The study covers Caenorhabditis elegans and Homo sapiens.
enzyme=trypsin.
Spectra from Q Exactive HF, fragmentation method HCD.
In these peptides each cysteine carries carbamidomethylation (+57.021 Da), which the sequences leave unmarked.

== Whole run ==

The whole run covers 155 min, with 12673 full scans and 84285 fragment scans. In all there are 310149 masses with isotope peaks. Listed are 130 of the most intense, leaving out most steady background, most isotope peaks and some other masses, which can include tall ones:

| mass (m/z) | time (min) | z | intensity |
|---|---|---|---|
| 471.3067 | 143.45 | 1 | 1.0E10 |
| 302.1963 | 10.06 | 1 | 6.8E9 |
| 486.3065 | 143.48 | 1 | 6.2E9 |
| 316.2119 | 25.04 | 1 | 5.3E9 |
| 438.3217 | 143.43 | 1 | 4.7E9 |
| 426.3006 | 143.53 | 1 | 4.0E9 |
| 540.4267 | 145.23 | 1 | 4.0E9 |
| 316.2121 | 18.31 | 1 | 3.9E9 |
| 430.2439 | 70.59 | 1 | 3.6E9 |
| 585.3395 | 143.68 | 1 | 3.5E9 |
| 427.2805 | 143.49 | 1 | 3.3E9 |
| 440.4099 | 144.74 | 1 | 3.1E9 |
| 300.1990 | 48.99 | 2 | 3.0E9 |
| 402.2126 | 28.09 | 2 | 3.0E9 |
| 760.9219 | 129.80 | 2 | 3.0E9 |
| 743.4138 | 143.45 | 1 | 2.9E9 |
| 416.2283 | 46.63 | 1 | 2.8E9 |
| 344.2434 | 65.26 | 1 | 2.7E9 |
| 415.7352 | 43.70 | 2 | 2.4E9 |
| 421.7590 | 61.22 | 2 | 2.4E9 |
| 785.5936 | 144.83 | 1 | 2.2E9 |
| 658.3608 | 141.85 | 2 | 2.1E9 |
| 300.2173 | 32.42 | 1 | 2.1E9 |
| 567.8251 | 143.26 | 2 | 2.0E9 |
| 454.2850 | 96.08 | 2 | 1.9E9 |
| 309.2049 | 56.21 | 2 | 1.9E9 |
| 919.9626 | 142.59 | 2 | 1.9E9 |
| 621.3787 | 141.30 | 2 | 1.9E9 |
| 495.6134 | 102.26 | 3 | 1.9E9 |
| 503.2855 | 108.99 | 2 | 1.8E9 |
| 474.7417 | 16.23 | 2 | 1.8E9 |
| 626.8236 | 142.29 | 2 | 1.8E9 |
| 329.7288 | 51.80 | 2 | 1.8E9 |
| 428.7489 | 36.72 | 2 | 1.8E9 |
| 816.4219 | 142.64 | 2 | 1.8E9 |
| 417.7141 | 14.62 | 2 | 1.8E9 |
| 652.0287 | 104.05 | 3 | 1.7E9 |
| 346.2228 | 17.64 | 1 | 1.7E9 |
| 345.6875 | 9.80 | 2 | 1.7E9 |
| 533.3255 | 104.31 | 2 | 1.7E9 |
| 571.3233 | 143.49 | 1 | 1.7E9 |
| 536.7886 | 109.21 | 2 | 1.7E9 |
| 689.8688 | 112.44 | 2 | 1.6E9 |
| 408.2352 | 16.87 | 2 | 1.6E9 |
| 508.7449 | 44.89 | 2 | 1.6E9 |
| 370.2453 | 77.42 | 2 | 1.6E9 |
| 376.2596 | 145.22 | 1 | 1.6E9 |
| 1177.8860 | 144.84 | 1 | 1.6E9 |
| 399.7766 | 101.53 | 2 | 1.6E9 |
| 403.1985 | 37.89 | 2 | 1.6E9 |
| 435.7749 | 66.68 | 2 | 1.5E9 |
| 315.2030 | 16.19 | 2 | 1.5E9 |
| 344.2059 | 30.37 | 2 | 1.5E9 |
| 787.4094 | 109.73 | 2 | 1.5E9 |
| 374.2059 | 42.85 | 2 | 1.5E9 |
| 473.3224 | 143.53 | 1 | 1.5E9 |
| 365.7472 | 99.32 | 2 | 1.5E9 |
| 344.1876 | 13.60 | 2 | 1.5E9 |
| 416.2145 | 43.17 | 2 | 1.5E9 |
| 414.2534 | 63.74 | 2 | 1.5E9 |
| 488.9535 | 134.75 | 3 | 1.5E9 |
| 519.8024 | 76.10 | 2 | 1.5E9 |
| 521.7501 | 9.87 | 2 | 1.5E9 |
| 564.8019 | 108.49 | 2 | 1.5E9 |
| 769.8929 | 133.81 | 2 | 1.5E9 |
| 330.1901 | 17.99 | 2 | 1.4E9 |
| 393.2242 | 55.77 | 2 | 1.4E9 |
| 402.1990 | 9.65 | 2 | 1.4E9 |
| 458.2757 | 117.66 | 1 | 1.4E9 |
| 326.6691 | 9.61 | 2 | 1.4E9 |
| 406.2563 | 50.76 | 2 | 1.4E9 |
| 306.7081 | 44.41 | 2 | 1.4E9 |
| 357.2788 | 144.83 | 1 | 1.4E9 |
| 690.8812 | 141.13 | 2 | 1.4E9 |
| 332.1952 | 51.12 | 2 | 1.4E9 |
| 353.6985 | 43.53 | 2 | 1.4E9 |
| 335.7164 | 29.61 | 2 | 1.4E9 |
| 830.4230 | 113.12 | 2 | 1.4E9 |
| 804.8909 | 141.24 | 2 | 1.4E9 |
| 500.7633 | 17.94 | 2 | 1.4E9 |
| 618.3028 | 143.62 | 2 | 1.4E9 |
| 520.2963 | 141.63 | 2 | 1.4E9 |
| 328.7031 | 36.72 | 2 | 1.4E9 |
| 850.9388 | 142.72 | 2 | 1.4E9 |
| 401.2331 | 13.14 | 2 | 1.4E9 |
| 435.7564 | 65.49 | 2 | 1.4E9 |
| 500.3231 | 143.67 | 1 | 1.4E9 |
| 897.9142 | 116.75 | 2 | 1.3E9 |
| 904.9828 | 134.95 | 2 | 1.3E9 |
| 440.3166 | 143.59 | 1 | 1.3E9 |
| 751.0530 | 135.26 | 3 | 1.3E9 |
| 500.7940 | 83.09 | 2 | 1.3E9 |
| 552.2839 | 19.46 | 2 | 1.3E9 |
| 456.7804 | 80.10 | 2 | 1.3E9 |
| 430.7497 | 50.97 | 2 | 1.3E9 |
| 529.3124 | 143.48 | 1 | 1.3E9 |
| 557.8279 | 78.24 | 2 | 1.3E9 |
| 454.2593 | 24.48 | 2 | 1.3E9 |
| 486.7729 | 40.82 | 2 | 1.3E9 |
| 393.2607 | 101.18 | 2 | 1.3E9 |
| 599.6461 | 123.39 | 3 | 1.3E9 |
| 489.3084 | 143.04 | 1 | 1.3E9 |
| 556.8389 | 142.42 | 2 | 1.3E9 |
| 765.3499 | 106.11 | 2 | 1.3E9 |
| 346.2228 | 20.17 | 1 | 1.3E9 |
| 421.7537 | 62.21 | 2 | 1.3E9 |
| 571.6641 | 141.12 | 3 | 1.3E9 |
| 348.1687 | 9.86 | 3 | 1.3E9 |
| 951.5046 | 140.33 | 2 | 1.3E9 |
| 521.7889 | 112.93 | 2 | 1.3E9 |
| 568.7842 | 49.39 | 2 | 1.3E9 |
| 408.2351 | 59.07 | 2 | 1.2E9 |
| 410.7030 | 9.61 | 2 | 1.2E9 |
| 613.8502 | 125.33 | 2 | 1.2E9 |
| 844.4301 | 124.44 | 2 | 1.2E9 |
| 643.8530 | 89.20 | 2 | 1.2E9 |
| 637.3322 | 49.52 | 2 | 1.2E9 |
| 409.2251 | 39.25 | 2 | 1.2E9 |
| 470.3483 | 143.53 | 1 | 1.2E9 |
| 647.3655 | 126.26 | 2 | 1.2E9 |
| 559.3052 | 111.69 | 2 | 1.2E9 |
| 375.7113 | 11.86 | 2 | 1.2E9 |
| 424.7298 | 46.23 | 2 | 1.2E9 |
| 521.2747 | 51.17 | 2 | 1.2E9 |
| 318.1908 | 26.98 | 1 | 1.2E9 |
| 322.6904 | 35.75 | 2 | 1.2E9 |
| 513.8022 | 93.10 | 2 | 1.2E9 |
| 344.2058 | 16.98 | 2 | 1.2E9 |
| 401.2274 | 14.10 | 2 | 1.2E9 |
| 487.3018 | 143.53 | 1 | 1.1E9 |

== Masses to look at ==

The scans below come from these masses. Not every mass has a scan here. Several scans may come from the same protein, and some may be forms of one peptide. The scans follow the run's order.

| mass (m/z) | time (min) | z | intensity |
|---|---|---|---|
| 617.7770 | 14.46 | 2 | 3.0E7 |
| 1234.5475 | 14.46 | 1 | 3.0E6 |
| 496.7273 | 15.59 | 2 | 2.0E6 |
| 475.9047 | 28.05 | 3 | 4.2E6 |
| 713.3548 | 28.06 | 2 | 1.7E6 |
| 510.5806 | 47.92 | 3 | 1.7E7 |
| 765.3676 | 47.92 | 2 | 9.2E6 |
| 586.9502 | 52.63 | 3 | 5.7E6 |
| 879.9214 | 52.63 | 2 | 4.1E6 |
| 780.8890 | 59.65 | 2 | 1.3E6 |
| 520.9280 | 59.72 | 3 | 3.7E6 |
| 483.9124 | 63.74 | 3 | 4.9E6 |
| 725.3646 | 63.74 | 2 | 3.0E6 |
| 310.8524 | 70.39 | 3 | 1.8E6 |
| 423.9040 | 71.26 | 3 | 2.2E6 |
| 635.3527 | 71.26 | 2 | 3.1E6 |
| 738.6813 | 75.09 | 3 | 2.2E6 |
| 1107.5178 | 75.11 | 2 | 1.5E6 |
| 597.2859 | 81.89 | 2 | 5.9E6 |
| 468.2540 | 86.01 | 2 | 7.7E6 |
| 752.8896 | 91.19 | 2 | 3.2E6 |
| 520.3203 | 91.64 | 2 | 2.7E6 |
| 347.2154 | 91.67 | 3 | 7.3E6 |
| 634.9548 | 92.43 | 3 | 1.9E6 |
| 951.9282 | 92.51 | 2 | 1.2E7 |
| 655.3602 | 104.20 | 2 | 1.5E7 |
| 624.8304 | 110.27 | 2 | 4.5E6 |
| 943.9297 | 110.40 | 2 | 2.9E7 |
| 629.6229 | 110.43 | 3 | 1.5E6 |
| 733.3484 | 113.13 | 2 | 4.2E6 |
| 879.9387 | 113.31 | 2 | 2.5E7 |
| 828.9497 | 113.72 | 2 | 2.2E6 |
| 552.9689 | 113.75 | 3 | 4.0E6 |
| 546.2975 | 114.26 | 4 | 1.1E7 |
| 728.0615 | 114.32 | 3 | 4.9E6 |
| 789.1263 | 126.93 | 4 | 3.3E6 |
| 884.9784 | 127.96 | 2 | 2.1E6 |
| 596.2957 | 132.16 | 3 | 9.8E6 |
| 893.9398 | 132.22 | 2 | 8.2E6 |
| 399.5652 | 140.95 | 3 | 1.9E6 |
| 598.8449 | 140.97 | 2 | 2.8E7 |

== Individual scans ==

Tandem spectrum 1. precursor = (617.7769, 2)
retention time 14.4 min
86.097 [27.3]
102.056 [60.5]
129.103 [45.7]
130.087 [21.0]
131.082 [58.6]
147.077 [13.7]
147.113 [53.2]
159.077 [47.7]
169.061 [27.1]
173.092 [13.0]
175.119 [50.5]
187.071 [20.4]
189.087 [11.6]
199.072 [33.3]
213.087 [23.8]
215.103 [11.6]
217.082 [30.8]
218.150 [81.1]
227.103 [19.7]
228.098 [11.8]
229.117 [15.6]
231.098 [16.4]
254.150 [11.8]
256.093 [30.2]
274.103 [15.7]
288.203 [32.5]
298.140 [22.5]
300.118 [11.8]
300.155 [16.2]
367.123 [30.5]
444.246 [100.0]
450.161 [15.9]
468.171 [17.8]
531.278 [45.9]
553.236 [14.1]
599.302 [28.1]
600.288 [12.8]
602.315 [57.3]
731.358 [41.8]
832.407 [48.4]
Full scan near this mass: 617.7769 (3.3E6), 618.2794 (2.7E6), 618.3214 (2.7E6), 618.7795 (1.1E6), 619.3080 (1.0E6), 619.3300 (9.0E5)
Putative peptide: EGSETEASPEAK (very strong)
Assignments:
444.246 → y4
218.150 → y2
102.056 → a1
602.315 → y6
147.113 → y1
832.407 → y8
159.077 → a2
531.278 → y5
129.103 → y1-H2O
731.358 → y7
199.072 → internal-SE-H2O
217.082 → internal-SE
256.093 → b3-H2O
169.061 → b2-H2O
213.087 → internal-ET-H2O
298.140 → internal-PEA
130.087 → y1-NH3
187.071 → b2
227.103 → internal-PE
231.098 → internal-ET
274.103 → b3
189.087 → internal-SE-CO

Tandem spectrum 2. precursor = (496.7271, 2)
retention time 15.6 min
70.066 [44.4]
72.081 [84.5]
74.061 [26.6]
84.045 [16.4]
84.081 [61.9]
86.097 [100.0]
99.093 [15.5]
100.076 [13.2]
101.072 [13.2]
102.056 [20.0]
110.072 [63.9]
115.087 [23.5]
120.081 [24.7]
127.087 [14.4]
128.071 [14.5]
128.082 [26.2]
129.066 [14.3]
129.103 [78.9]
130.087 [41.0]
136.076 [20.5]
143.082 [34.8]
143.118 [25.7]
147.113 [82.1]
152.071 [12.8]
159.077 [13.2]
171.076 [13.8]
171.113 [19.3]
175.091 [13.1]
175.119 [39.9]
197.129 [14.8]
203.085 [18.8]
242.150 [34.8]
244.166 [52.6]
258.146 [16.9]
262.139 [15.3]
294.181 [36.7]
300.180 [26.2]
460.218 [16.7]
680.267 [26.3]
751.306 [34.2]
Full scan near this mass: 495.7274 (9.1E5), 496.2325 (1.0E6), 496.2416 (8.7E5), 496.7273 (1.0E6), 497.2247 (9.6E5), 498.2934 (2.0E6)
Putative peptide: AAVATEN[Deamidated]CR (moderate)
Assignments:
72.081 → imm(V)
175.119 → y1
143.082 → b2
242.150 → b3
751.306 → y6
74.061 → imm(T)
680.267 → y5
115.087 → a2
102.056 → imm(E)
84.045 → imm(E-H2O)

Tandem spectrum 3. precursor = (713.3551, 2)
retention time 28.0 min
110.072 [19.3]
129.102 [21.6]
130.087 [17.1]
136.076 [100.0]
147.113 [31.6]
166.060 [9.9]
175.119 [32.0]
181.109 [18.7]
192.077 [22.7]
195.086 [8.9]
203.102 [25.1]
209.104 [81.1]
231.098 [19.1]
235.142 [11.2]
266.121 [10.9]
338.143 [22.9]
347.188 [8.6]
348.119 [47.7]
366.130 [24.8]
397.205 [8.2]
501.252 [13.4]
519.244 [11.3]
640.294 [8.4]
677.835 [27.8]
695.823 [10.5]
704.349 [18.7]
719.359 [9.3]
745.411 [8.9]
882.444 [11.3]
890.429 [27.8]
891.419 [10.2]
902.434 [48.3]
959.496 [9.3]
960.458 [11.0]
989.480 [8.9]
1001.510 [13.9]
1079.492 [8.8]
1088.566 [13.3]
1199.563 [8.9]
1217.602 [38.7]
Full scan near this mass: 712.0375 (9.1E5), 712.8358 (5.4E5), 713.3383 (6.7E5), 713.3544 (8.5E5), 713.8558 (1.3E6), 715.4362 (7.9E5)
Putative peptide: AHEEVDRLEAEK (very strong)
Assignments:
209.104 → b2
1217.602 → y10
147.113 → y1
677.835 → y11 2+
338.143 → b3
129.102 → y1-H2O
110.072 → imm(H)
704.349 → prec-H2O 2+
181.109 → a2
130.087 → y1-NH3
1088.566 → y9
745.411 → y6
1079.492 → b9
347.188 → y3
640.294 → b11 2+

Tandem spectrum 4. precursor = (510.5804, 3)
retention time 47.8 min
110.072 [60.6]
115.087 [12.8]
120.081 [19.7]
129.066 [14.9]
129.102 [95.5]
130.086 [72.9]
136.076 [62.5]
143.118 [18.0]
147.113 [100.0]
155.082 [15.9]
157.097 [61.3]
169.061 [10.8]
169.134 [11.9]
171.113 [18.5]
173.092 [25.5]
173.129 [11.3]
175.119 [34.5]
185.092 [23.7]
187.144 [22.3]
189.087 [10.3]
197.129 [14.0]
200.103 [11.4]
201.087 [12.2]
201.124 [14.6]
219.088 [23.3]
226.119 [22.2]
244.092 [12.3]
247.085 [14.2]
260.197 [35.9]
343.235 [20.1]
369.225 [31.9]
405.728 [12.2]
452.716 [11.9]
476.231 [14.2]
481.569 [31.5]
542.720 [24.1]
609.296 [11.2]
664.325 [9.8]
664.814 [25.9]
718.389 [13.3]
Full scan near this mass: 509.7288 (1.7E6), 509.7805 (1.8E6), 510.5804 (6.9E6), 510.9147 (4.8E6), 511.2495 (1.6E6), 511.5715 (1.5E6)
Putative peptide: SPQDYEHQEGVLK (strong)
Assignments:
147.113 → y1
129.102 → y1-H2O
130.086 → y1-NH3
136.076 → imm(Y)
157.097 → a2
110.072 → imm(H)
260.197 → y2
481.569 → y12 3+
664.814 → y11-NH3 2+
185.092 → b2
226.119 → internal-PQ
244.092 → internal-QD
405.728 → y7 2+
609.296 → y10 2+
664.325 → y11-H2O 2+

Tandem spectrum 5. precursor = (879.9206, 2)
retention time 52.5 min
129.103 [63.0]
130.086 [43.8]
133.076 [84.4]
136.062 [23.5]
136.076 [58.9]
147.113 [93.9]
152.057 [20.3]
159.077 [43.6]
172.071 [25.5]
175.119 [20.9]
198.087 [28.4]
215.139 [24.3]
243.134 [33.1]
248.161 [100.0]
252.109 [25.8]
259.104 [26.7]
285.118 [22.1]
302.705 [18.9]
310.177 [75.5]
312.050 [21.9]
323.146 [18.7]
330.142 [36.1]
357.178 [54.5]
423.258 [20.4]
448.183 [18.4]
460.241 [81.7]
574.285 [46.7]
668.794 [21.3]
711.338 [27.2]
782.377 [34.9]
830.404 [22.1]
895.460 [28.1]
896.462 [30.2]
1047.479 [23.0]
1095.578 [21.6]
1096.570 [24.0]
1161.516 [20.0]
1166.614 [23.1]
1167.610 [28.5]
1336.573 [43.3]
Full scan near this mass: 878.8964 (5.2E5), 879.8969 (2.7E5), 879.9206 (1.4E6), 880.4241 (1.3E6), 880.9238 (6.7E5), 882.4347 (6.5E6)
Putative peptide: IENLQNHENEDIYK (very strong)
Assignments:
147.113 → y1
310.177 → y2
129.103 → y1-H2O
136.076 → imm(Y)
357.178 → b3
130.086 → y1-NH3
1336.573 → b11
243.134 → b2
215.139 → a2
1047.479 → y8
668.794 → b11 2+
423.258 → y3
1161.516 → y9

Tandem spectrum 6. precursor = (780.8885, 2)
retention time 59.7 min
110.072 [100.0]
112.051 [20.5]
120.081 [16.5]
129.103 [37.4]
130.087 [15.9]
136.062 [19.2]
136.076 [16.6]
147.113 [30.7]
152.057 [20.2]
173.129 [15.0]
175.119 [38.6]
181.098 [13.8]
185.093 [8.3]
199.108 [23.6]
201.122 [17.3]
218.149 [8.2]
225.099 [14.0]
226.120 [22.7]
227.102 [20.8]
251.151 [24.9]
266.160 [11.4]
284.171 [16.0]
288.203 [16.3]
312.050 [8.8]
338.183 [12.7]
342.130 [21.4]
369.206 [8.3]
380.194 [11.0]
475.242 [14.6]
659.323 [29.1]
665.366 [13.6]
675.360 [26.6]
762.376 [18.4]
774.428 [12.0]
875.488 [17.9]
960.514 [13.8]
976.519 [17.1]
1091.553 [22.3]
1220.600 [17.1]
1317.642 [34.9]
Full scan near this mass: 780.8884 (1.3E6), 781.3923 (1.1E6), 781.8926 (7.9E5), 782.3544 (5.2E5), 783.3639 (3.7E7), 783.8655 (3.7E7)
Putative peptide: GSVPEDTTVTVHYR (very strong)
Assignments:
110.072 → imm(H)
175.119 → y1
1317.642 → y11
659.323 → y11 2+
675.360 → y5
199.108 → internal-PE-CO
226.120 → b3-H2O
1091.553 → y9
342.130 → internal-PED
227.102 → internal-PE
875.488 → y7
201.122 → internal-TV
1220.600 → y10
976.519 → y8
136.076 → imm(Y)
173.129 → internal-TV-CO
475.242 → y3
338.183 → y2
774.428 → y6

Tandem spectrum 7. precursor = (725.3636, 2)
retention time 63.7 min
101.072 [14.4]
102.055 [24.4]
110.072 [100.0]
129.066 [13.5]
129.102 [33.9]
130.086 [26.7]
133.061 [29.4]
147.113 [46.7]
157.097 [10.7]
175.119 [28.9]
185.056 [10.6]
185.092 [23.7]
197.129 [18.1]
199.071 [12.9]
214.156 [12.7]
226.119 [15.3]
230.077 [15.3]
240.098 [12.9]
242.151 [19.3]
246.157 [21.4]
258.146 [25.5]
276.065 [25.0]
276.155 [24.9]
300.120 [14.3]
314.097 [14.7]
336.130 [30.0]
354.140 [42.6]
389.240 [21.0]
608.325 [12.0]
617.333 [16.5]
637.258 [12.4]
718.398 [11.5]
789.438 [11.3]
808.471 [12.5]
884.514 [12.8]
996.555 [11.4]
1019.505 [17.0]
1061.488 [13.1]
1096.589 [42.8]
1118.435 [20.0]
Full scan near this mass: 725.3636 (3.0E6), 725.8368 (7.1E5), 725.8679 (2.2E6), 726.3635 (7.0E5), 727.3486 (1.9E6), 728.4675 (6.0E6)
Putative peptide: SEHPDAPVVELEK (very strong)
Assignments:
110.072 → imm(H)
147.113 → y1
1096.589 → y10
354.140 → b3
129.102 → y1-H2O
336.130 → b3-H2O
130.086 → y1-NH3
258.146 → y2-H2O
276.155 → y2
102.055 → imm(E)
389.240 → y3
197.129 → internal-PV
617.333 → y11 2+
1061.488 → b10
199.071 → b2-H2O
884.514 → y8
637.258 → b6
608.325 → y11-H2O 2+

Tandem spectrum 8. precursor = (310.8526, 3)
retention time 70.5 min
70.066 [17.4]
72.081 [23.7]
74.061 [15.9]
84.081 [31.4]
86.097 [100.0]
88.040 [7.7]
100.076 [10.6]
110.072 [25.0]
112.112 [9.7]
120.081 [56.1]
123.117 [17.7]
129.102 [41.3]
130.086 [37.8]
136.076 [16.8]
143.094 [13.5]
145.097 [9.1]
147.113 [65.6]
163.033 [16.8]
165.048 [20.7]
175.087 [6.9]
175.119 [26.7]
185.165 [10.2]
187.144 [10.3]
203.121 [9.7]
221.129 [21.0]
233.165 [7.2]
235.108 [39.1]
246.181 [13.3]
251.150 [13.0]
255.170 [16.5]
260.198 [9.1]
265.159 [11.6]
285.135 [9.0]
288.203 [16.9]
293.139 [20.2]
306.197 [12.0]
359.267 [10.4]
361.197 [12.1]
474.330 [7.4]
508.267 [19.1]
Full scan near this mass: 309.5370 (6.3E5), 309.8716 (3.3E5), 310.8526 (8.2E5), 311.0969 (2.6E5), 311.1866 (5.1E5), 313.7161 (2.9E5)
Putative peptide: ATFHLTLK (strong)
Assignments:
86.097 → imm(L/I)
147.113 → y1
120.081 → imm(F)
129.102 → y1-H2O
130.086 → y1-NH3
84.081 → imm(K-NH3)
110.072 → imm(H)
74.061 → y1 2+
251.150 → internal-HL
306.197 → y5 2+
145.097 → a2
260.198 → y2
285.135 → internal-FH
474.330 → y4

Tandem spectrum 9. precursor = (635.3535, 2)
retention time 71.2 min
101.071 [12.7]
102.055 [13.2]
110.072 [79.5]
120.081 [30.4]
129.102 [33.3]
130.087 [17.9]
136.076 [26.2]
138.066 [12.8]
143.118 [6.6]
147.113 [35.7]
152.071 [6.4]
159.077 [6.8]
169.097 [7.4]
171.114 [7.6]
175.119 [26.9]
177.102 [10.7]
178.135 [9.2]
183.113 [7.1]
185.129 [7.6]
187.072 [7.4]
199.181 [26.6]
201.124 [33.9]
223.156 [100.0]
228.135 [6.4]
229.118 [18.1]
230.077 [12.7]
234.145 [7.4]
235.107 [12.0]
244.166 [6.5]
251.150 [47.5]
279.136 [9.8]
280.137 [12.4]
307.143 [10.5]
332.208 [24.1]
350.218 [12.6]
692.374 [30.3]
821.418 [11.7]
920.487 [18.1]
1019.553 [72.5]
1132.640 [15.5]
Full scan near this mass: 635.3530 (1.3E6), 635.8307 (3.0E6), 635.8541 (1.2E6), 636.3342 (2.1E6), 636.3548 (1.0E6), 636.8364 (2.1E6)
Putative peptide: HIVVEPSGYIR (very strong)
Assignments:
223.156 → a2
110.072 → imm(H)
1019.553 → y9
251.150 → b2
201.124 → internal-VE-CO
692.374 → y6
175.119 → y1
136.076 → imm(Y)
332.208 → b3-H2O
229.118 → internal-VE
920.487 → y8
1132.640 → y10
102.055 → imm(E)
350.218 → b3
821.418 → y7

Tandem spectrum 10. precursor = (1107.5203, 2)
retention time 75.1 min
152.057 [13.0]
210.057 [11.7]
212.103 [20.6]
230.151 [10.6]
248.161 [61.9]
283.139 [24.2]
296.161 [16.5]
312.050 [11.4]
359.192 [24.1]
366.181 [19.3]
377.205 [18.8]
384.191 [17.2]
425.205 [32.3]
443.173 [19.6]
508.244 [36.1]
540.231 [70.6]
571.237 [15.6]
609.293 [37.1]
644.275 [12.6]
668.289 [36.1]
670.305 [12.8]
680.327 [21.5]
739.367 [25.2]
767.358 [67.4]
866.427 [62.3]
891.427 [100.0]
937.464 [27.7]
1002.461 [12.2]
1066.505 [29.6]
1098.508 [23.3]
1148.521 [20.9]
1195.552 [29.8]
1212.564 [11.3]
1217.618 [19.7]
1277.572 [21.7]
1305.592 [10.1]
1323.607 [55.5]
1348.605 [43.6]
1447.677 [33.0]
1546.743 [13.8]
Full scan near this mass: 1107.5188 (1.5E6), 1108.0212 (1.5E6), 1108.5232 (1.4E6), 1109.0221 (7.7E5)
Putative peptide: PPTEDQVVAEEQPNATMETK (very strong)
Assignments:
891.427 → y8
540.231 → b5
767.358 → b7
866.427 → b8
248.161 → y2
1323.607 → b12
1348.605 → y12
609.293 → y5
508.244 → y4
668.289 → b6
1447.677 → y13
425.205 → b4
1195.552 → b11
1066.505 → b10
937.464 → b9
739.367 → a7
283.139 → internal-PNA
359.192 → y3-H2O
1098.508 → prec-H2O 2+
1277.572 → y11
680.327 → y6
1148.521 → y10
212.103 → internal-PN
377.205 → y3
384.191 → internal-PNAT
296.161 → b3
571.237 → internal-PTEDQ
1546.743 → y14
670.305 → internal-PTEDQV
644.275 → internal-PNATME
1002.461 → y9-NH3
230.151 → y2-H2O
1305.592 → b12-H2O

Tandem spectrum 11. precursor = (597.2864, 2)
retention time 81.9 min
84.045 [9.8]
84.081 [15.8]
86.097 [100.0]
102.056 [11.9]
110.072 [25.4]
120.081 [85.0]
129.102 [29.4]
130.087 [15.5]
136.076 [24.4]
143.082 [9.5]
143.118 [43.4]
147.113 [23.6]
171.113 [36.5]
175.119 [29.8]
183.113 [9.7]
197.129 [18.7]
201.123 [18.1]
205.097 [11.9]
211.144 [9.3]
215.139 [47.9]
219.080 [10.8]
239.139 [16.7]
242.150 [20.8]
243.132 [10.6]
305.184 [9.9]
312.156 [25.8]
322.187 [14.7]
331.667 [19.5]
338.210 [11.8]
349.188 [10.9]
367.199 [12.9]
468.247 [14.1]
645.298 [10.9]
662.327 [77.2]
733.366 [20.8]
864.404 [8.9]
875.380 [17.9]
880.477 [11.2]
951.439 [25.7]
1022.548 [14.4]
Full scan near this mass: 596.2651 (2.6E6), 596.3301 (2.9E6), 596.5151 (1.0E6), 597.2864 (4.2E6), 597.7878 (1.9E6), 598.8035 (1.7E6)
Putative peptide: ELSMAPGGEFR (very strong)
Assignments:
86.097 → imm(L/I)
120.081 → imm(F)
662.327 → y6
215.139 → a2
175.119 → y1
312.156 → b3-H2O
951.439 → y9
733.366 → y7
331.667 → y6 2+
201.123 → internal-LS
322.187 → y2
102.056 → a1
645.298 → y6-NH3
219.080 → internal-SM
243.132 → b2
84.045 → imm(E-H2O)
183.113 → internal-LS-H2O
864.404 → y8

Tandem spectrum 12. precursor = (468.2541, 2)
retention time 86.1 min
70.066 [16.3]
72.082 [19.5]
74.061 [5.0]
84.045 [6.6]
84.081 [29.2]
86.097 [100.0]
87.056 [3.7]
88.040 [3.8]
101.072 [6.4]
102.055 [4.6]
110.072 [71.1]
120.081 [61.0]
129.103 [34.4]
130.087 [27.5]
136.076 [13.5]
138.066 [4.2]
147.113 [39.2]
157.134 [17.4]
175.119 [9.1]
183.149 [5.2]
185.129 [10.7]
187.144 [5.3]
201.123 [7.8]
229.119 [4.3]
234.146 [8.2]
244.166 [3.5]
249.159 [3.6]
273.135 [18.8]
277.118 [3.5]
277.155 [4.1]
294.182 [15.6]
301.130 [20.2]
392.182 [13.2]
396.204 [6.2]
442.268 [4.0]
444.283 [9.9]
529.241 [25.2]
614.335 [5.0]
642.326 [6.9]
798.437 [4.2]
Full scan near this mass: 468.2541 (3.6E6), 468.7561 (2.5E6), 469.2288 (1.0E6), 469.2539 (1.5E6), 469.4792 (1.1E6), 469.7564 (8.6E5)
Putative peptide: HYLDIFK (very strong)
Assignments:
86.097 → imm(L/I)
110.072 → imm(H)
120.081 → imm(F)
147.113 → y1
129.103 → y1-H2O
84.081 → imm(K-NH3)
130.087 → y1-NH3
529.241 → b4
301.130 → b2
273.135 → a2
294.182 → y2
136.076 → imm(Y)
392.182 → internal-YLD
201.123 → internal-LD-CO
642.326 → b5
396.204 → b3-H2O
614.335 → a5
229.119 → internal-LD
798.437 → y6
277.155 → y2-NH3
88.040 → imm(D)

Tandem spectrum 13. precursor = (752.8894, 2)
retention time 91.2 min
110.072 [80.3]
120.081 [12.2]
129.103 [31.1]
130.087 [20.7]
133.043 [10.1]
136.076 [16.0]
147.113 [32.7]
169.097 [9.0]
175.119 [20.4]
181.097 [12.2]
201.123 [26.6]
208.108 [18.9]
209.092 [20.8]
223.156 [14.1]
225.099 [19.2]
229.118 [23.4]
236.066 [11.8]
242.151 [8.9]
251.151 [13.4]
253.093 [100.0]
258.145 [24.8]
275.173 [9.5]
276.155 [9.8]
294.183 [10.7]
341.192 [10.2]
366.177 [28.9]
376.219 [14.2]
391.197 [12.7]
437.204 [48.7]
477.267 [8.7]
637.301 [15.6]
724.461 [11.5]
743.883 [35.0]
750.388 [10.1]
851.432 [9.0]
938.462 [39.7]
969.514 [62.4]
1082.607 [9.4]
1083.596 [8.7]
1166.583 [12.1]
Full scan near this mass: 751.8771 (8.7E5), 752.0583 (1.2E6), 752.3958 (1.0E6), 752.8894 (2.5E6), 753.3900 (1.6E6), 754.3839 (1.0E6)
Putative peptide: QPIDISTLCTTQK (very strong)
Assignments:
437.204 → b4-NH3
938.462 → y8
743.883 → prec-H2O 2+
147.113 → y1
129.103 → y1-H2O
258.145 → y2-NH3
209.092 → b2-NH3
130.087 → y1-NH3
208.108 → b2-H2O
637.301 → y5
376.219 → y3
1166.583 → y10
133.043 → imm(C(cam))
750.388 → y6
275.173 → y2
851.432 → y7
477.267 → y4

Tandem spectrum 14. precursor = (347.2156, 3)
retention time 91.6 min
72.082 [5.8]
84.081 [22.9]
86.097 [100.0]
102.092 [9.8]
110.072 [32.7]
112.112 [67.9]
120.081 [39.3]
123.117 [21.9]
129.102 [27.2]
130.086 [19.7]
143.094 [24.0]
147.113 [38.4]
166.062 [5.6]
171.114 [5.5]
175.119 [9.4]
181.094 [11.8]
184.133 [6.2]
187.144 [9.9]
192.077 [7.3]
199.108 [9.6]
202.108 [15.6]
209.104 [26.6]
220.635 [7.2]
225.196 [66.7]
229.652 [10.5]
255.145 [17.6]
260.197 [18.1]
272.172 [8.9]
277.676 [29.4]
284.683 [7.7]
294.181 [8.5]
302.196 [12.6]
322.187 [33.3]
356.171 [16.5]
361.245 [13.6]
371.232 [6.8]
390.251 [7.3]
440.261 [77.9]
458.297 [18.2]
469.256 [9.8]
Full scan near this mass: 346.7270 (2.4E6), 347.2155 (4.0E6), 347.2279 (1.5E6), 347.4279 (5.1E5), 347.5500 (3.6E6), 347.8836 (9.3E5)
Putative peptide: LAHFLPTLK (very strong)
Assignments:
86.097 → imm(L/I)
120.081 → imm(F)
147.113 → y1
322.187 → b3
110.072 → imm(H)
129.102 → y1-H2O
209.104 → internal-AH
84.081 → imm(K-NH3)
130.086 → y1-NH3
458.297 → y4
260.197 → y2
356.171 → internal-AHF
361.245 → y3
229.652 → y4 2+
469.256 → b4
199.108 → internal-PT
171.114 → internal-PT-CO

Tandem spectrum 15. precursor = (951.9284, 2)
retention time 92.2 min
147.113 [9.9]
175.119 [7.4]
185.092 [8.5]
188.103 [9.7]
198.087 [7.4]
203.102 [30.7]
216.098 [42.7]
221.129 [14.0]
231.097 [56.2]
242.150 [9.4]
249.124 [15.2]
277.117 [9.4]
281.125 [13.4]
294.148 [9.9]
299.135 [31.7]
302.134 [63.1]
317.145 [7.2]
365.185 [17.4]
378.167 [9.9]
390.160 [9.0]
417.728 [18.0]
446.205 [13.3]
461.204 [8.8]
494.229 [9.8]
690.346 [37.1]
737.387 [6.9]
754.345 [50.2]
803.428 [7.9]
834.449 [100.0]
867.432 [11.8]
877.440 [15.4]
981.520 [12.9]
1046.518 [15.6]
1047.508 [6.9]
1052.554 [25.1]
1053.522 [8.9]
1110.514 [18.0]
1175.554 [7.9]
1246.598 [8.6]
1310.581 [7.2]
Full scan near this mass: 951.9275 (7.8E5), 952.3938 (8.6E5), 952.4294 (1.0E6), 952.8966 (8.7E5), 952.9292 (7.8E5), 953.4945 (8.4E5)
Putative peptide: NTTFEAEGGELPYEAM[Oxidation]K (very strong)
Assignments:
754.345 → y6
216.098 → b2
690.346 → y6-CH4SO
299.135 → b3-H2O
1110.514 → y10
365.185 → y3
1046.518 → y10-CH4SO
446.205 → b4-H2O
867.432 → y7
294.148 → y2
147.113 → y1
378.167 → internal-TFE
494.229 → y4
188.103 → a2
461.204 → internal-PYEA
1246.598 → y12-CH4SO
803.428 → y7-CH4SO
1175.554 → y11-CH4SO
198.087 → b2-H2O
317.145 → b3

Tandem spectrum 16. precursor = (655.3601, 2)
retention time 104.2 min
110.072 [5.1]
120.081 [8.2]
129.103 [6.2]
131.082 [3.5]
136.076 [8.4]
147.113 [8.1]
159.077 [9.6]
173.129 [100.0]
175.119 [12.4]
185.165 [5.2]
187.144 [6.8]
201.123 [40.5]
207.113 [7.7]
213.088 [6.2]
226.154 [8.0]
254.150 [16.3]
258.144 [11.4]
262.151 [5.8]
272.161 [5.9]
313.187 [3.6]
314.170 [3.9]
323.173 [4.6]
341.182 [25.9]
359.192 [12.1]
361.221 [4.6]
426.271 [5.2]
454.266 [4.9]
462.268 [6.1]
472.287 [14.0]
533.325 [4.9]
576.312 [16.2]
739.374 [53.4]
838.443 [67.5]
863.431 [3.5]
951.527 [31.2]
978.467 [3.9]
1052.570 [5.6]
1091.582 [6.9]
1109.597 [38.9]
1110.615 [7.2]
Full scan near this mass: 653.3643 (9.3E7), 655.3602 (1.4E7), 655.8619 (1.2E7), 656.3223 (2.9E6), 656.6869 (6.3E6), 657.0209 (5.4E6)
Putative peptide: SLGTIVYNTVSR (very strong)
Assignments:
173.129 → a2
838.443 → y7
739.374 → y6
201.123 → b2
1109.597 → y10
951.527 → y8
341.182 → b4-H2O
254.150 → internal-LGT-H2O
576.312 → y5
175.119 → y1
359.192 → b4
258.144 → b3
159.077 → internal-GT
136.076 → imm(Y)
1091.582 → y10-H2O
462.268 → y4
272.161 → internal-LGT
262.151 → y2
1052.570 → y9
454.266 → b5-H2O
361.221 → y3
131.082 → internal-GT-CO

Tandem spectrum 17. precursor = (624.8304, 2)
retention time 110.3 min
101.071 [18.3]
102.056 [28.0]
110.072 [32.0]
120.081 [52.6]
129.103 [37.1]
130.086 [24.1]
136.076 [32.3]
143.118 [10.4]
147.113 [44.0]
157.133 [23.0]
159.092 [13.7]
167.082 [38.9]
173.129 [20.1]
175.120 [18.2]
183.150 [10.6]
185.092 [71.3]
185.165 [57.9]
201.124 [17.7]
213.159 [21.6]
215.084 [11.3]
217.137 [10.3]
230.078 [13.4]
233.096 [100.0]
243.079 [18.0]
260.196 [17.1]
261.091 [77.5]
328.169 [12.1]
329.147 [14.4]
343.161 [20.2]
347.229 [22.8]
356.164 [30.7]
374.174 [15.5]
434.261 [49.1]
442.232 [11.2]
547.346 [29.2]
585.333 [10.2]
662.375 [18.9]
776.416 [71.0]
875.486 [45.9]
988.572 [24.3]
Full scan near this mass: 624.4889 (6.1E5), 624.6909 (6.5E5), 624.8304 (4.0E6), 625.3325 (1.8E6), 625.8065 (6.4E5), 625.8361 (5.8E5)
Putative peptide: EMLVNDISSLK (very strong)
Assignments:
233.096 → a2
261.091 → b2
776.416 → y7
185.165 → internal-LV-CO
434.261 → y4
875.486 → y8
147.113 → y1
129.103 → y1-H2O
356.164 → b3-H2O
547.346 → y5
102.056 → a1
988.572 → y9
130.086 → y1-NH3
347.229 → y3
213.159 → internal-LV
343.161 → internal-NDI
173.129 → internal-IS-CO
662.375 → y6
243.079 → b2-H2O
201.124 → internal-IS
260.196 → y2
374.174 → b3
329.147 → internal-VND
230.078 → internal-ND
442.232 → internal-LVND

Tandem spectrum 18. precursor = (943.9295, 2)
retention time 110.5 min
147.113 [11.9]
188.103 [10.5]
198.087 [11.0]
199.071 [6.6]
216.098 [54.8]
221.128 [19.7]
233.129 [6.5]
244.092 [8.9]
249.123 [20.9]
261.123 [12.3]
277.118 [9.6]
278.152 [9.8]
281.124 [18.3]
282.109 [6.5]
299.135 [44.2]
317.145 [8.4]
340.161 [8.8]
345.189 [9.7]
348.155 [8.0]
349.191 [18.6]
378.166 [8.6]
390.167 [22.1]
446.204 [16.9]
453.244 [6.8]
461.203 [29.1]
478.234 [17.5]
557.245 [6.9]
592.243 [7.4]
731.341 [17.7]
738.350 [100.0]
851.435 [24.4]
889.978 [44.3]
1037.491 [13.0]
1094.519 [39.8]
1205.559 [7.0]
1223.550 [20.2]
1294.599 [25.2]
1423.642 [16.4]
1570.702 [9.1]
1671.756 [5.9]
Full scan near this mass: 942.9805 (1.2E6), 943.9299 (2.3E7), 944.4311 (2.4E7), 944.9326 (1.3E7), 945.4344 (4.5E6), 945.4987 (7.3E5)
Compared with scan 15, this peptide measures about 16.00 Da lighter. The peaks in common include that scan's b2, b3 and y1. Shifted by that mass: that scan's y2 to 278.152, y3 to 349.191, y4 to 478.234, y6 to 738.350, y7 to 851.435.
Putative peptide: NTTFEAEGGELPYEAMK (very strong)
Assignments:
738.350 → y6
216.098 → b2
299.135 → b3-H2O
1094.519 → y10
461.203 → y4-NH3
1294.599 → y12
851.435 → y7
390.167 → internal-PYE
249.123 → internal-TF
1223.550 → y11
221.128 → internal-TF-CO
349.191 → y3
478.234 → y4
446.204 → b4-H2O
1423.642 → y13
1037.491 → y9
261.123 → y2-NH3
147.113 → y1
198.087 → b2-H2O
188.103 → a2
278.152 → y2
277.118 → internal-FE
1570.702 → y14
244.092 → internal-EGG
378.166 → internal-TFE
317.145 → b3
348.155 → internal-FEA
592.243 → internal-PYEAM
1205.559 → y11-H2O
199.071 → b2-NH3
1671.756 → y15

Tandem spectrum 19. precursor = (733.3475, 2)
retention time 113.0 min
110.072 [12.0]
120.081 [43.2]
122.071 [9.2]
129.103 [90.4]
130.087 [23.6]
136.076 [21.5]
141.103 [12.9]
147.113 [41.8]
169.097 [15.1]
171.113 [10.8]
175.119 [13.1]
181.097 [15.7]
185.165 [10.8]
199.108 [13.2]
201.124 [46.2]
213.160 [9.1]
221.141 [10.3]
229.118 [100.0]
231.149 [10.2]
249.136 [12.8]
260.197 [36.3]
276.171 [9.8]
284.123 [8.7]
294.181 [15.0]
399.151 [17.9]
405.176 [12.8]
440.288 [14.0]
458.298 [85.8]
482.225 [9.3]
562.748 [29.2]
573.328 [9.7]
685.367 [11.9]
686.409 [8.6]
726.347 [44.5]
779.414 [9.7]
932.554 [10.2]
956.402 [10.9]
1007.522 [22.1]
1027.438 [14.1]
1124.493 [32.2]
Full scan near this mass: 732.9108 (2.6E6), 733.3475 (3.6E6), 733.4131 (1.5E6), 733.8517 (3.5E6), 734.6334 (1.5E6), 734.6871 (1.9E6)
Putative peptide: VELPADDPFGYDK (very strong)
Assignments:
229.118 → b2
129.103 → y1-H2O
201.124 → a2
726.347 → y6
120.081 → imm(F)
147.113 → y1
1124.493 → y10
562.748 → y10 2+
130.087 → y1-NH3
136.076 → imm(Y)
399.151 → internal-PADD
169.097 → internal-PA
1027.438 → y9
141.103 → internal-PA-CO
956.402 → y8
482.225 → y4
284.123 → internal-PAD
Further peaks fit a co-eluting peptide: KFQEFVLDPTLK [z=2] - y2 260.197, b2 276.171, y4 458.298, y5 573.328, y6 686.409, b6 779.414, b8 1007.522

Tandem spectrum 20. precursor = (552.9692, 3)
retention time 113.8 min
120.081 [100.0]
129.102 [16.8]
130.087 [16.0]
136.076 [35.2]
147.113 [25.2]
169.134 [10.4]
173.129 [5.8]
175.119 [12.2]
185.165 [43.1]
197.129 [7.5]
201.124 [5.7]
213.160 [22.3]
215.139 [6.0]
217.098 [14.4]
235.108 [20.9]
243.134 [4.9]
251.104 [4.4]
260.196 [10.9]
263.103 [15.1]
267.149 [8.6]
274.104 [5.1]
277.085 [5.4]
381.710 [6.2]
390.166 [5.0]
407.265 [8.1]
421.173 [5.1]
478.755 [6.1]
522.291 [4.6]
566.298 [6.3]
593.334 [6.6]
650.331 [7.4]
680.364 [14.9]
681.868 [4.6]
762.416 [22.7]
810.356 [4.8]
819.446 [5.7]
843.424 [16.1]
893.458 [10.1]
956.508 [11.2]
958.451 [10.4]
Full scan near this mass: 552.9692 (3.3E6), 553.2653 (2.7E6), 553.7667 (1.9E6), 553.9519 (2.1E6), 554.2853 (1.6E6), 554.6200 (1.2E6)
Putative peptide: VLEM[Oxidation]IVHETELSIK (strong)
Assignments:
185.165 → a2
147.113 → y1
213.160 → b2
129.102 → y1-H2O
130.087 → y1-NH3
956.508 → y8
260.196 → y2
478.755 → y8 2+
819.446 → y7

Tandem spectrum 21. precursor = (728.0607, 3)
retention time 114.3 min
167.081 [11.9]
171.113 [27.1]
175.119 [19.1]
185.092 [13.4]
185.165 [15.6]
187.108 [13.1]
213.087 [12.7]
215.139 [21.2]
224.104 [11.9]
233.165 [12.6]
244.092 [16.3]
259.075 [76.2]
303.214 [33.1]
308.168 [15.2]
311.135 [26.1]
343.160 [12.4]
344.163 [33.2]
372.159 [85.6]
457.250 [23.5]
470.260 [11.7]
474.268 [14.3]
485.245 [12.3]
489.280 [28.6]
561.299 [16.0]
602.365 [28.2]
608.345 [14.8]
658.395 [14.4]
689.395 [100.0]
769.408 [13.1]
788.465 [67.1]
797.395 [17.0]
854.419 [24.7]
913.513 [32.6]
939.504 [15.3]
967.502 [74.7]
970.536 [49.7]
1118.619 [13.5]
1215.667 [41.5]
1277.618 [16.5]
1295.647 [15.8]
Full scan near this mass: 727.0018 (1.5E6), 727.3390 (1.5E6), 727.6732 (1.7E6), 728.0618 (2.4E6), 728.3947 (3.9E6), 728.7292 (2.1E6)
Putative peptide: AVDQVFHGIPSGSVVSLADRK (very strong)
Assignments:
689.395 → y6
967.502 → b9
788.465 → y7
1215.667 → y12
303.214 → y2
489.280 → y4
602.365 → y5
171.113 → b2
854.419 → b8
797.395 → b7
1277.618 → b13-H2O
244.092 → internal-DQ
1295.647 → b13
939.504 → a9
608.345 → y12 2+
1118.619 → y11
185.092 → internal-PS
187.108 → internal-SV
343.160 → internal-VDQ
167.081 → internal-PS-H2O

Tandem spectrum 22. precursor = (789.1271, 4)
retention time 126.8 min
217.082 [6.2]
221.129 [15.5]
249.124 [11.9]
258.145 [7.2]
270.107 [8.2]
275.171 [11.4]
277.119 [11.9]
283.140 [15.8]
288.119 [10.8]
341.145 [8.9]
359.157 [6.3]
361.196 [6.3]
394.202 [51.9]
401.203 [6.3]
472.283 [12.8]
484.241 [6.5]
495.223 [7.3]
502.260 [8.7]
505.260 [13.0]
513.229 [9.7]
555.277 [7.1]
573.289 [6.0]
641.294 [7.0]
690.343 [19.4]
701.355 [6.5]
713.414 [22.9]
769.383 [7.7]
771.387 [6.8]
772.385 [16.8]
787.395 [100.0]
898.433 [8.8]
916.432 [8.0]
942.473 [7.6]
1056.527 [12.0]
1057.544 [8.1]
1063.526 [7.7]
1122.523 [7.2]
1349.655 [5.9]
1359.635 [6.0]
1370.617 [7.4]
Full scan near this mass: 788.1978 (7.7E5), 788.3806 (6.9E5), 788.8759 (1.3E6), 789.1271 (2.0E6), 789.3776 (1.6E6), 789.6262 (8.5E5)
Putative peptide: TIADTAQAESDFVHTEGTITFEPGQTEQK via the M+2 peak (strong)
Assignments:
787.395 → y7
394.202 → y7 2+
690.343 → y6
772.385 → b8
283.140 → internal-PGQ
221.129 → internal-TF-CO
505.260 → y4
249.124 → internal-TF
277.119 → internal-FE
275.171 → y2
288.119 → internal-ADT
513.229 → internal-PGQTE
341.145 → internal-QTE-H2O
898.433 → y8-H2O
270.107 → internal-ADT-H2O
916.432 → y8
769.383 → y7-H2O
258.145 → y2-NH3
555.277 → b6-H2O
641.294 → internal-PGQTEQ
701.355 → b7
484.241 → b5-H2O
401.203 → b4
359.157 → internal-QTE
217.082 → internal-DT
573.289 → b6

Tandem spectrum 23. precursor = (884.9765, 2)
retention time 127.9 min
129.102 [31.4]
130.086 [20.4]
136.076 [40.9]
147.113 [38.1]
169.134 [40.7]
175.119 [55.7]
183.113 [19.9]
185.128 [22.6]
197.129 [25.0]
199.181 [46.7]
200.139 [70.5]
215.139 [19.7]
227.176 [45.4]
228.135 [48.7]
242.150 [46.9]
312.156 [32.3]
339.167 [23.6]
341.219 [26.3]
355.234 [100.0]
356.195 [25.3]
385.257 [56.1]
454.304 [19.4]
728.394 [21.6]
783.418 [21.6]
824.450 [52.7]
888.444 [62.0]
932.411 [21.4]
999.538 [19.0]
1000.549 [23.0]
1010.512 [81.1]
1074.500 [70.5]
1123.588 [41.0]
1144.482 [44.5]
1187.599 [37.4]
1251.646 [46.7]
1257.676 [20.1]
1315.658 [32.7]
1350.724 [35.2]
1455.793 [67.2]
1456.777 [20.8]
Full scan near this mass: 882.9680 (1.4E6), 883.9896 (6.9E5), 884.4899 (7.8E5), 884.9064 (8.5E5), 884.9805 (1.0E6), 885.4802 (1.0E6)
Putative peptide: ILQVQLGEPM[Oxidation]CVPIR (very strong)
Assignments:
355.234 → b3
1010.512 → y9-CH4SO
1074.500 → y9
888.444 → y7
385.257 → y3
175.119 → y1
824.450 → y7-CH4SO
1251.646 → y11-CH4SO
199.181 → a2
227.176 → b2
1123.588 → y10-CH4SO
1187.599 → y10
1350.724 → y12-CH4SO
1315.658 → y11
341.219 → internal-LQV
356.195 → internal-QVQ
454.304 → b4

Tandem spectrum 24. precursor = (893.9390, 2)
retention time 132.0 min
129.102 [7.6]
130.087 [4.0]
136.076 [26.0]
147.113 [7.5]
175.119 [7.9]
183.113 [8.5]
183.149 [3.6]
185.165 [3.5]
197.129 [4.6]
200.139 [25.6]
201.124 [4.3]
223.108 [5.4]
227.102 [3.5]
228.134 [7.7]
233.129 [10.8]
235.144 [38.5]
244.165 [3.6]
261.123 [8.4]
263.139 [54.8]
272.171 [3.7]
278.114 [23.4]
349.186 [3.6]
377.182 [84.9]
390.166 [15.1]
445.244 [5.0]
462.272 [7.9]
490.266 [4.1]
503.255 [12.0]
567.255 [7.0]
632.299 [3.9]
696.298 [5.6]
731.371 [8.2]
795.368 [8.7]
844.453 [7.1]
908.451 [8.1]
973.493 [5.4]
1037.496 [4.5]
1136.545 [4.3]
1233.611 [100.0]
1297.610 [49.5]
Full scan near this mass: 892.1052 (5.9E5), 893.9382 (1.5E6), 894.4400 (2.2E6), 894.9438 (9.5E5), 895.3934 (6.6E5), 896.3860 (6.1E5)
Putative peptide: VYNIPYEIVESSM[Oxidation]AR (very strong)
Assignments:
1233.611 → y11-CH4SO
377.182 → b3
263.139 → b2
1297.610 → y11
235.144 → a2
136.076 → imm(Y)
200.139 → internal-NI-CO
278.114 → internal-YN
390.166 → internal-PYE
503.255 → y5-CH4SO
233.129 → internal-PY-CO
795.368 → y7
261.123 → internal-PY
731.371 → y7-CH4SO
908.451 → y8
175.119 → y1
462.272 → a4
228.134 → internal-NI
844.453 → y8-CH4SO
567.255 → y5
696.298 → y6
973.493 → y9-CH4SO
1037.496 → y9
490.266 → b4
632.299 → y6-CH4SO
349.186 → a3

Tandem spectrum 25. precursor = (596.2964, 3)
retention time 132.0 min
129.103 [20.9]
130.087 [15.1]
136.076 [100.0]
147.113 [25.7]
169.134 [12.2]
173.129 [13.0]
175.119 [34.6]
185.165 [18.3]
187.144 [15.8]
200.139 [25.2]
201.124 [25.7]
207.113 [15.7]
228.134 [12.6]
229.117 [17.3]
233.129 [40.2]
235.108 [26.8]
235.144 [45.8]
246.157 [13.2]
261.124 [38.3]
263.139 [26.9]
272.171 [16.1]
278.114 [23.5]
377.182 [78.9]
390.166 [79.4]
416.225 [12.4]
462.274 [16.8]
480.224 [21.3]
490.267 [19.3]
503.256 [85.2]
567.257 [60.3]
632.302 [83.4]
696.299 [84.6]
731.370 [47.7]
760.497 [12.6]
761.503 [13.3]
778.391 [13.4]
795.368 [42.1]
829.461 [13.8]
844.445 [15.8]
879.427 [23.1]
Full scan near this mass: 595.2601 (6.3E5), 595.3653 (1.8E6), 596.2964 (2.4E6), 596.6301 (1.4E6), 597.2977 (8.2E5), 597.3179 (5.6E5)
The same neutral mass as scan 24, at another charge and at about the same time. Shared peaks include scan 24's b2, b3, b4, y1, y5, y6 and y7.
Putative peptide: VYNIPYEIVESSM[Oxidation]AR (very strong)
Assignments:
136.076 → imm(Y)
503.256 → y5-CH4SO
696.299 → y6
632.302 → y6-CH4SO
390.166 → internal-PYE
377.182 → b3
567.257 → y5
731.370 → y7-CH4SO
235.144 → a2
795.368 → y7
233.129 → internal-PY-CO
261.124 → internal-PY
175.119 → y1
263.139 → b2
201.124 → internal-VE-CO
200.139 → internal-NI-CO
278.114 → internal-YN
879.427 → b7
480.224 → y4
490.267 → b4
229.117 → internal-VE
462.274 → a4
246.157 → y2
228.134 → internal-NI
416.225 → y4-CH4SO

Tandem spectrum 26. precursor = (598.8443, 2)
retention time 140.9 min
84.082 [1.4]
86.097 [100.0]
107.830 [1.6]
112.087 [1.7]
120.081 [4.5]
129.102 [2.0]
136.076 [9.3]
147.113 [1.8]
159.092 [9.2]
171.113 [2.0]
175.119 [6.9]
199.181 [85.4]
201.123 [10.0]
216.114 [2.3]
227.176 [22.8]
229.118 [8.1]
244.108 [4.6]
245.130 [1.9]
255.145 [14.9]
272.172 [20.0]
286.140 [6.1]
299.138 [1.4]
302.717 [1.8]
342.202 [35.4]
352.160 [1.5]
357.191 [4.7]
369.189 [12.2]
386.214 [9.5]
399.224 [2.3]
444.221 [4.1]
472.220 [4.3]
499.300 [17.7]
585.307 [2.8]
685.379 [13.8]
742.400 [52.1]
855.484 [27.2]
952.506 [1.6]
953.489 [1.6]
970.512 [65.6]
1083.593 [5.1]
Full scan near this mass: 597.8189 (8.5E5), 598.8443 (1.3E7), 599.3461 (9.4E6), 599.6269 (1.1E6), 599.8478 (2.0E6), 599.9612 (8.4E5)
Putative peptide: LIDLGWINPR (very strong)
Assignments:
86.097 → imm(L/I)
199.181 → a2
970.512 → y8
742.400 → y6
342.202 → b3
855.484 → y7
227.176 → b2
272.172 → y2
499.300 → y4
255.145 → y2-NH3
685.379 → y5
369.189 → y3-NH3
201.123 → internal-ID-CO
386.214 → y3
159.092 → imm(W)
229.118 → internal-ID
175.119 → y1
286.140 → internal-DLG
1083.593 → y9
357.191 → internal-LGW
244.108 → internal-GW
472.220 → internal-DLGW
399.224 → internal-IDLG
216.114 → internal-GW-CO
171.113 → internal-LG
112.087 → imm(R-NH3)
953.489 → y8-NH3
952.506 → y8-H2O

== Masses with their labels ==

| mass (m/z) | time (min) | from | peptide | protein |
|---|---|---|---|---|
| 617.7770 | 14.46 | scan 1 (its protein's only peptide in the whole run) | EGSETEASPEAK | msrp-2 (rests on one peptide) |
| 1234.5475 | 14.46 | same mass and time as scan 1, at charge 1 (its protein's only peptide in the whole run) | EGSETEASPEAK | msrp-2 (rests on one peptide) |
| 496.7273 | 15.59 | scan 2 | AAVATEN[Deamidated]CR (uncertain) | TraB domain-containing protein (H2KZA2), if the peptide is right |
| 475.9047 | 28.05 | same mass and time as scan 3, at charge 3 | AHEEVDRLEAEK | ufl-1 |
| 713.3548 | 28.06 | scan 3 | AHEEVDRLEAEK | ufl-1 |
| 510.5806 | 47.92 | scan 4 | SPQDYEHQEGVLK | ncx-1 |
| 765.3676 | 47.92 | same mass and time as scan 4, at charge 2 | SPQDYEHQEGVLK | ncx-1 |
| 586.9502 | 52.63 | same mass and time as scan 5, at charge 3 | IENLQNHENEDIYK | ima-3 |
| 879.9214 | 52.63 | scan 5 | IENLQNHENEDIYK | ima-3 |
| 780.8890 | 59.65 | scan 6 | GSVPEDTTVTVHYR | ncx-1 |
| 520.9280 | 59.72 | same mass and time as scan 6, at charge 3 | GSVPEDTTVTVHYR | ncx-1 |
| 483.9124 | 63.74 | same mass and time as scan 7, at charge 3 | SEHPDAPVVELEK | ncx-1 |
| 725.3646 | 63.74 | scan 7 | SEHPDAPVVELEK | ncx-1 |
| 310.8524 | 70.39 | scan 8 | ATFHLTLK | cnnm-1 |
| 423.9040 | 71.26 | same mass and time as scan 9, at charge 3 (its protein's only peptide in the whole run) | HIVVEPSGYIR | lgc-34 (rests on one peptide) |
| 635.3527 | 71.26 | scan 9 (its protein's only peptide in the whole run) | HIVVEPSGYIR | lgc-34 (rests on one peptide) |
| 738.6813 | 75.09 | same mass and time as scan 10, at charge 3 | PPTEDQVVAEEQPNATMETK | a variant or close relative of unc-87 |
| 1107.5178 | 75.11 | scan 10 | PPTEDQVVAEEQPNATMETK | a variant or close relative of unc-87 |
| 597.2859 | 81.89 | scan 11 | ELSMAPGGEFR | TraB domain-containing protein (H2KZA2) |
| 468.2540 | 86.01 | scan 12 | HYLDIFK | ncx-1 |
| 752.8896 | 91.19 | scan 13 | QPIDISTLCTTQK | mrpl-15 |
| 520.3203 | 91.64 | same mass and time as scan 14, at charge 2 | LAHFLPTLK | imb-3 |
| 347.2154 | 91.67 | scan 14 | LAHFLPTLK | imb-3 |
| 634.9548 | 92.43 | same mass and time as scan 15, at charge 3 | NTTFEAEGGELPYEAM[Oxidation]K | unc-87 |
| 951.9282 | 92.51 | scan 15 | NTTFEAEGGELPYEAM[Oxidation]K | unc-87 |
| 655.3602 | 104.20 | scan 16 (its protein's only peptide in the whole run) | SLGTIVYNTVSR | C14B9.10 (rests on one peptide) |
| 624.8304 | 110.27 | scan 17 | EMLVNDISSLK | ufl-1 |
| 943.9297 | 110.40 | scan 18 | NTTFEAEGGELPYEAMK | unc-87 |
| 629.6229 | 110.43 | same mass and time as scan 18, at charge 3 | NTTFEAEGGELPYEAMK | unc-87 |
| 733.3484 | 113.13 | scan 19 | VELPADDPFGYDK | cnnm-1 |
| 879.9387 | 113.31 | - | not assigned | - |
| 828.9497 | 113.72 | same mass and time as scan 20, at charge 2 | VLEM[Oxidation]IVHETELSIK | imb-3 |
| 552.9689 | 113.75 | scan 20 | VLEM[Oxidation]IVHETELSIK | imb-3 |
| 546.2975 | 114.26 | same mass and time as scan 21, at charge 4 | AVDQVFHGIPSGSVVSLADRK | mrpl-15 |
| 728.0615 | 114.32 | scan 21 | AVDQVFHGIPSGSVVSLADRK | mrpl-15 |
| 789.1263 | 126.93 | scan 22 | TIADTAQAESDFVHTEGTITFEPGQTEQK via the M+2 peak | ncx-1 |
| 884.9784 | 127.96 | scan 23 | ILQVQLGEPM[Oxidation]CVPIR | prg-1 |
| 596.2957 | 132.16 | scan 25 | VYNIPYEIVESSM[Oxidation]AR | cdr-6 |
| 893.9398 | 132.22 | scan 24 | VYNIPYEIVESSM[Oxidation]AR | cdr-6 |
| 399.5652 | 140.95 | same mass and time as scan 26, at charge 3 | LIDLGWINPR | mrpl-15 |
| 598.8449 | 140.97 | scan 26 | LIDLGWINPR | mrpl-15 |

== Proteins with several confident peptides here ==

- Scans 3 and 17: 2 peptides of E3 UFM1-protein ligase 1 homolog (ufl-1, Q17750). These scans cover residues 383-394 and 720-730 of its 735 residues.
- Scans 4, 6, 7, 12 and 22: 5 peptides of Calx-beta domain-containing protein (ncx-1, G5EF08). These scans cover residues 314-320, 324-336, 414-456 and 557-569 of its 880 residues.
- Scans 8 and 19: 2 peptides of Metal transporter cnnm-1 (cnnm-1, A3QM97). These scans cover residues 76-88 and 144-151 of its 811 residues.
- Scans 10, 15 and 18: 2 peptides of Protein unc-87 (unc-87, P37806) or of its close relatives.
- Scans 13, 21 and 26: 3 peptides of Large ribosomal subunit protein uL15m (mrpl-15, Q9BPN6). These scans cover residues 104-126 and 255-275 of its 298 residues.
- Scans 14 and 20: 2 peptides of Importin N-terminal domain-containing protein (imb-3, Q9N5V3). These scans cover residues 88-101 and 161-169 of its 1092 residues.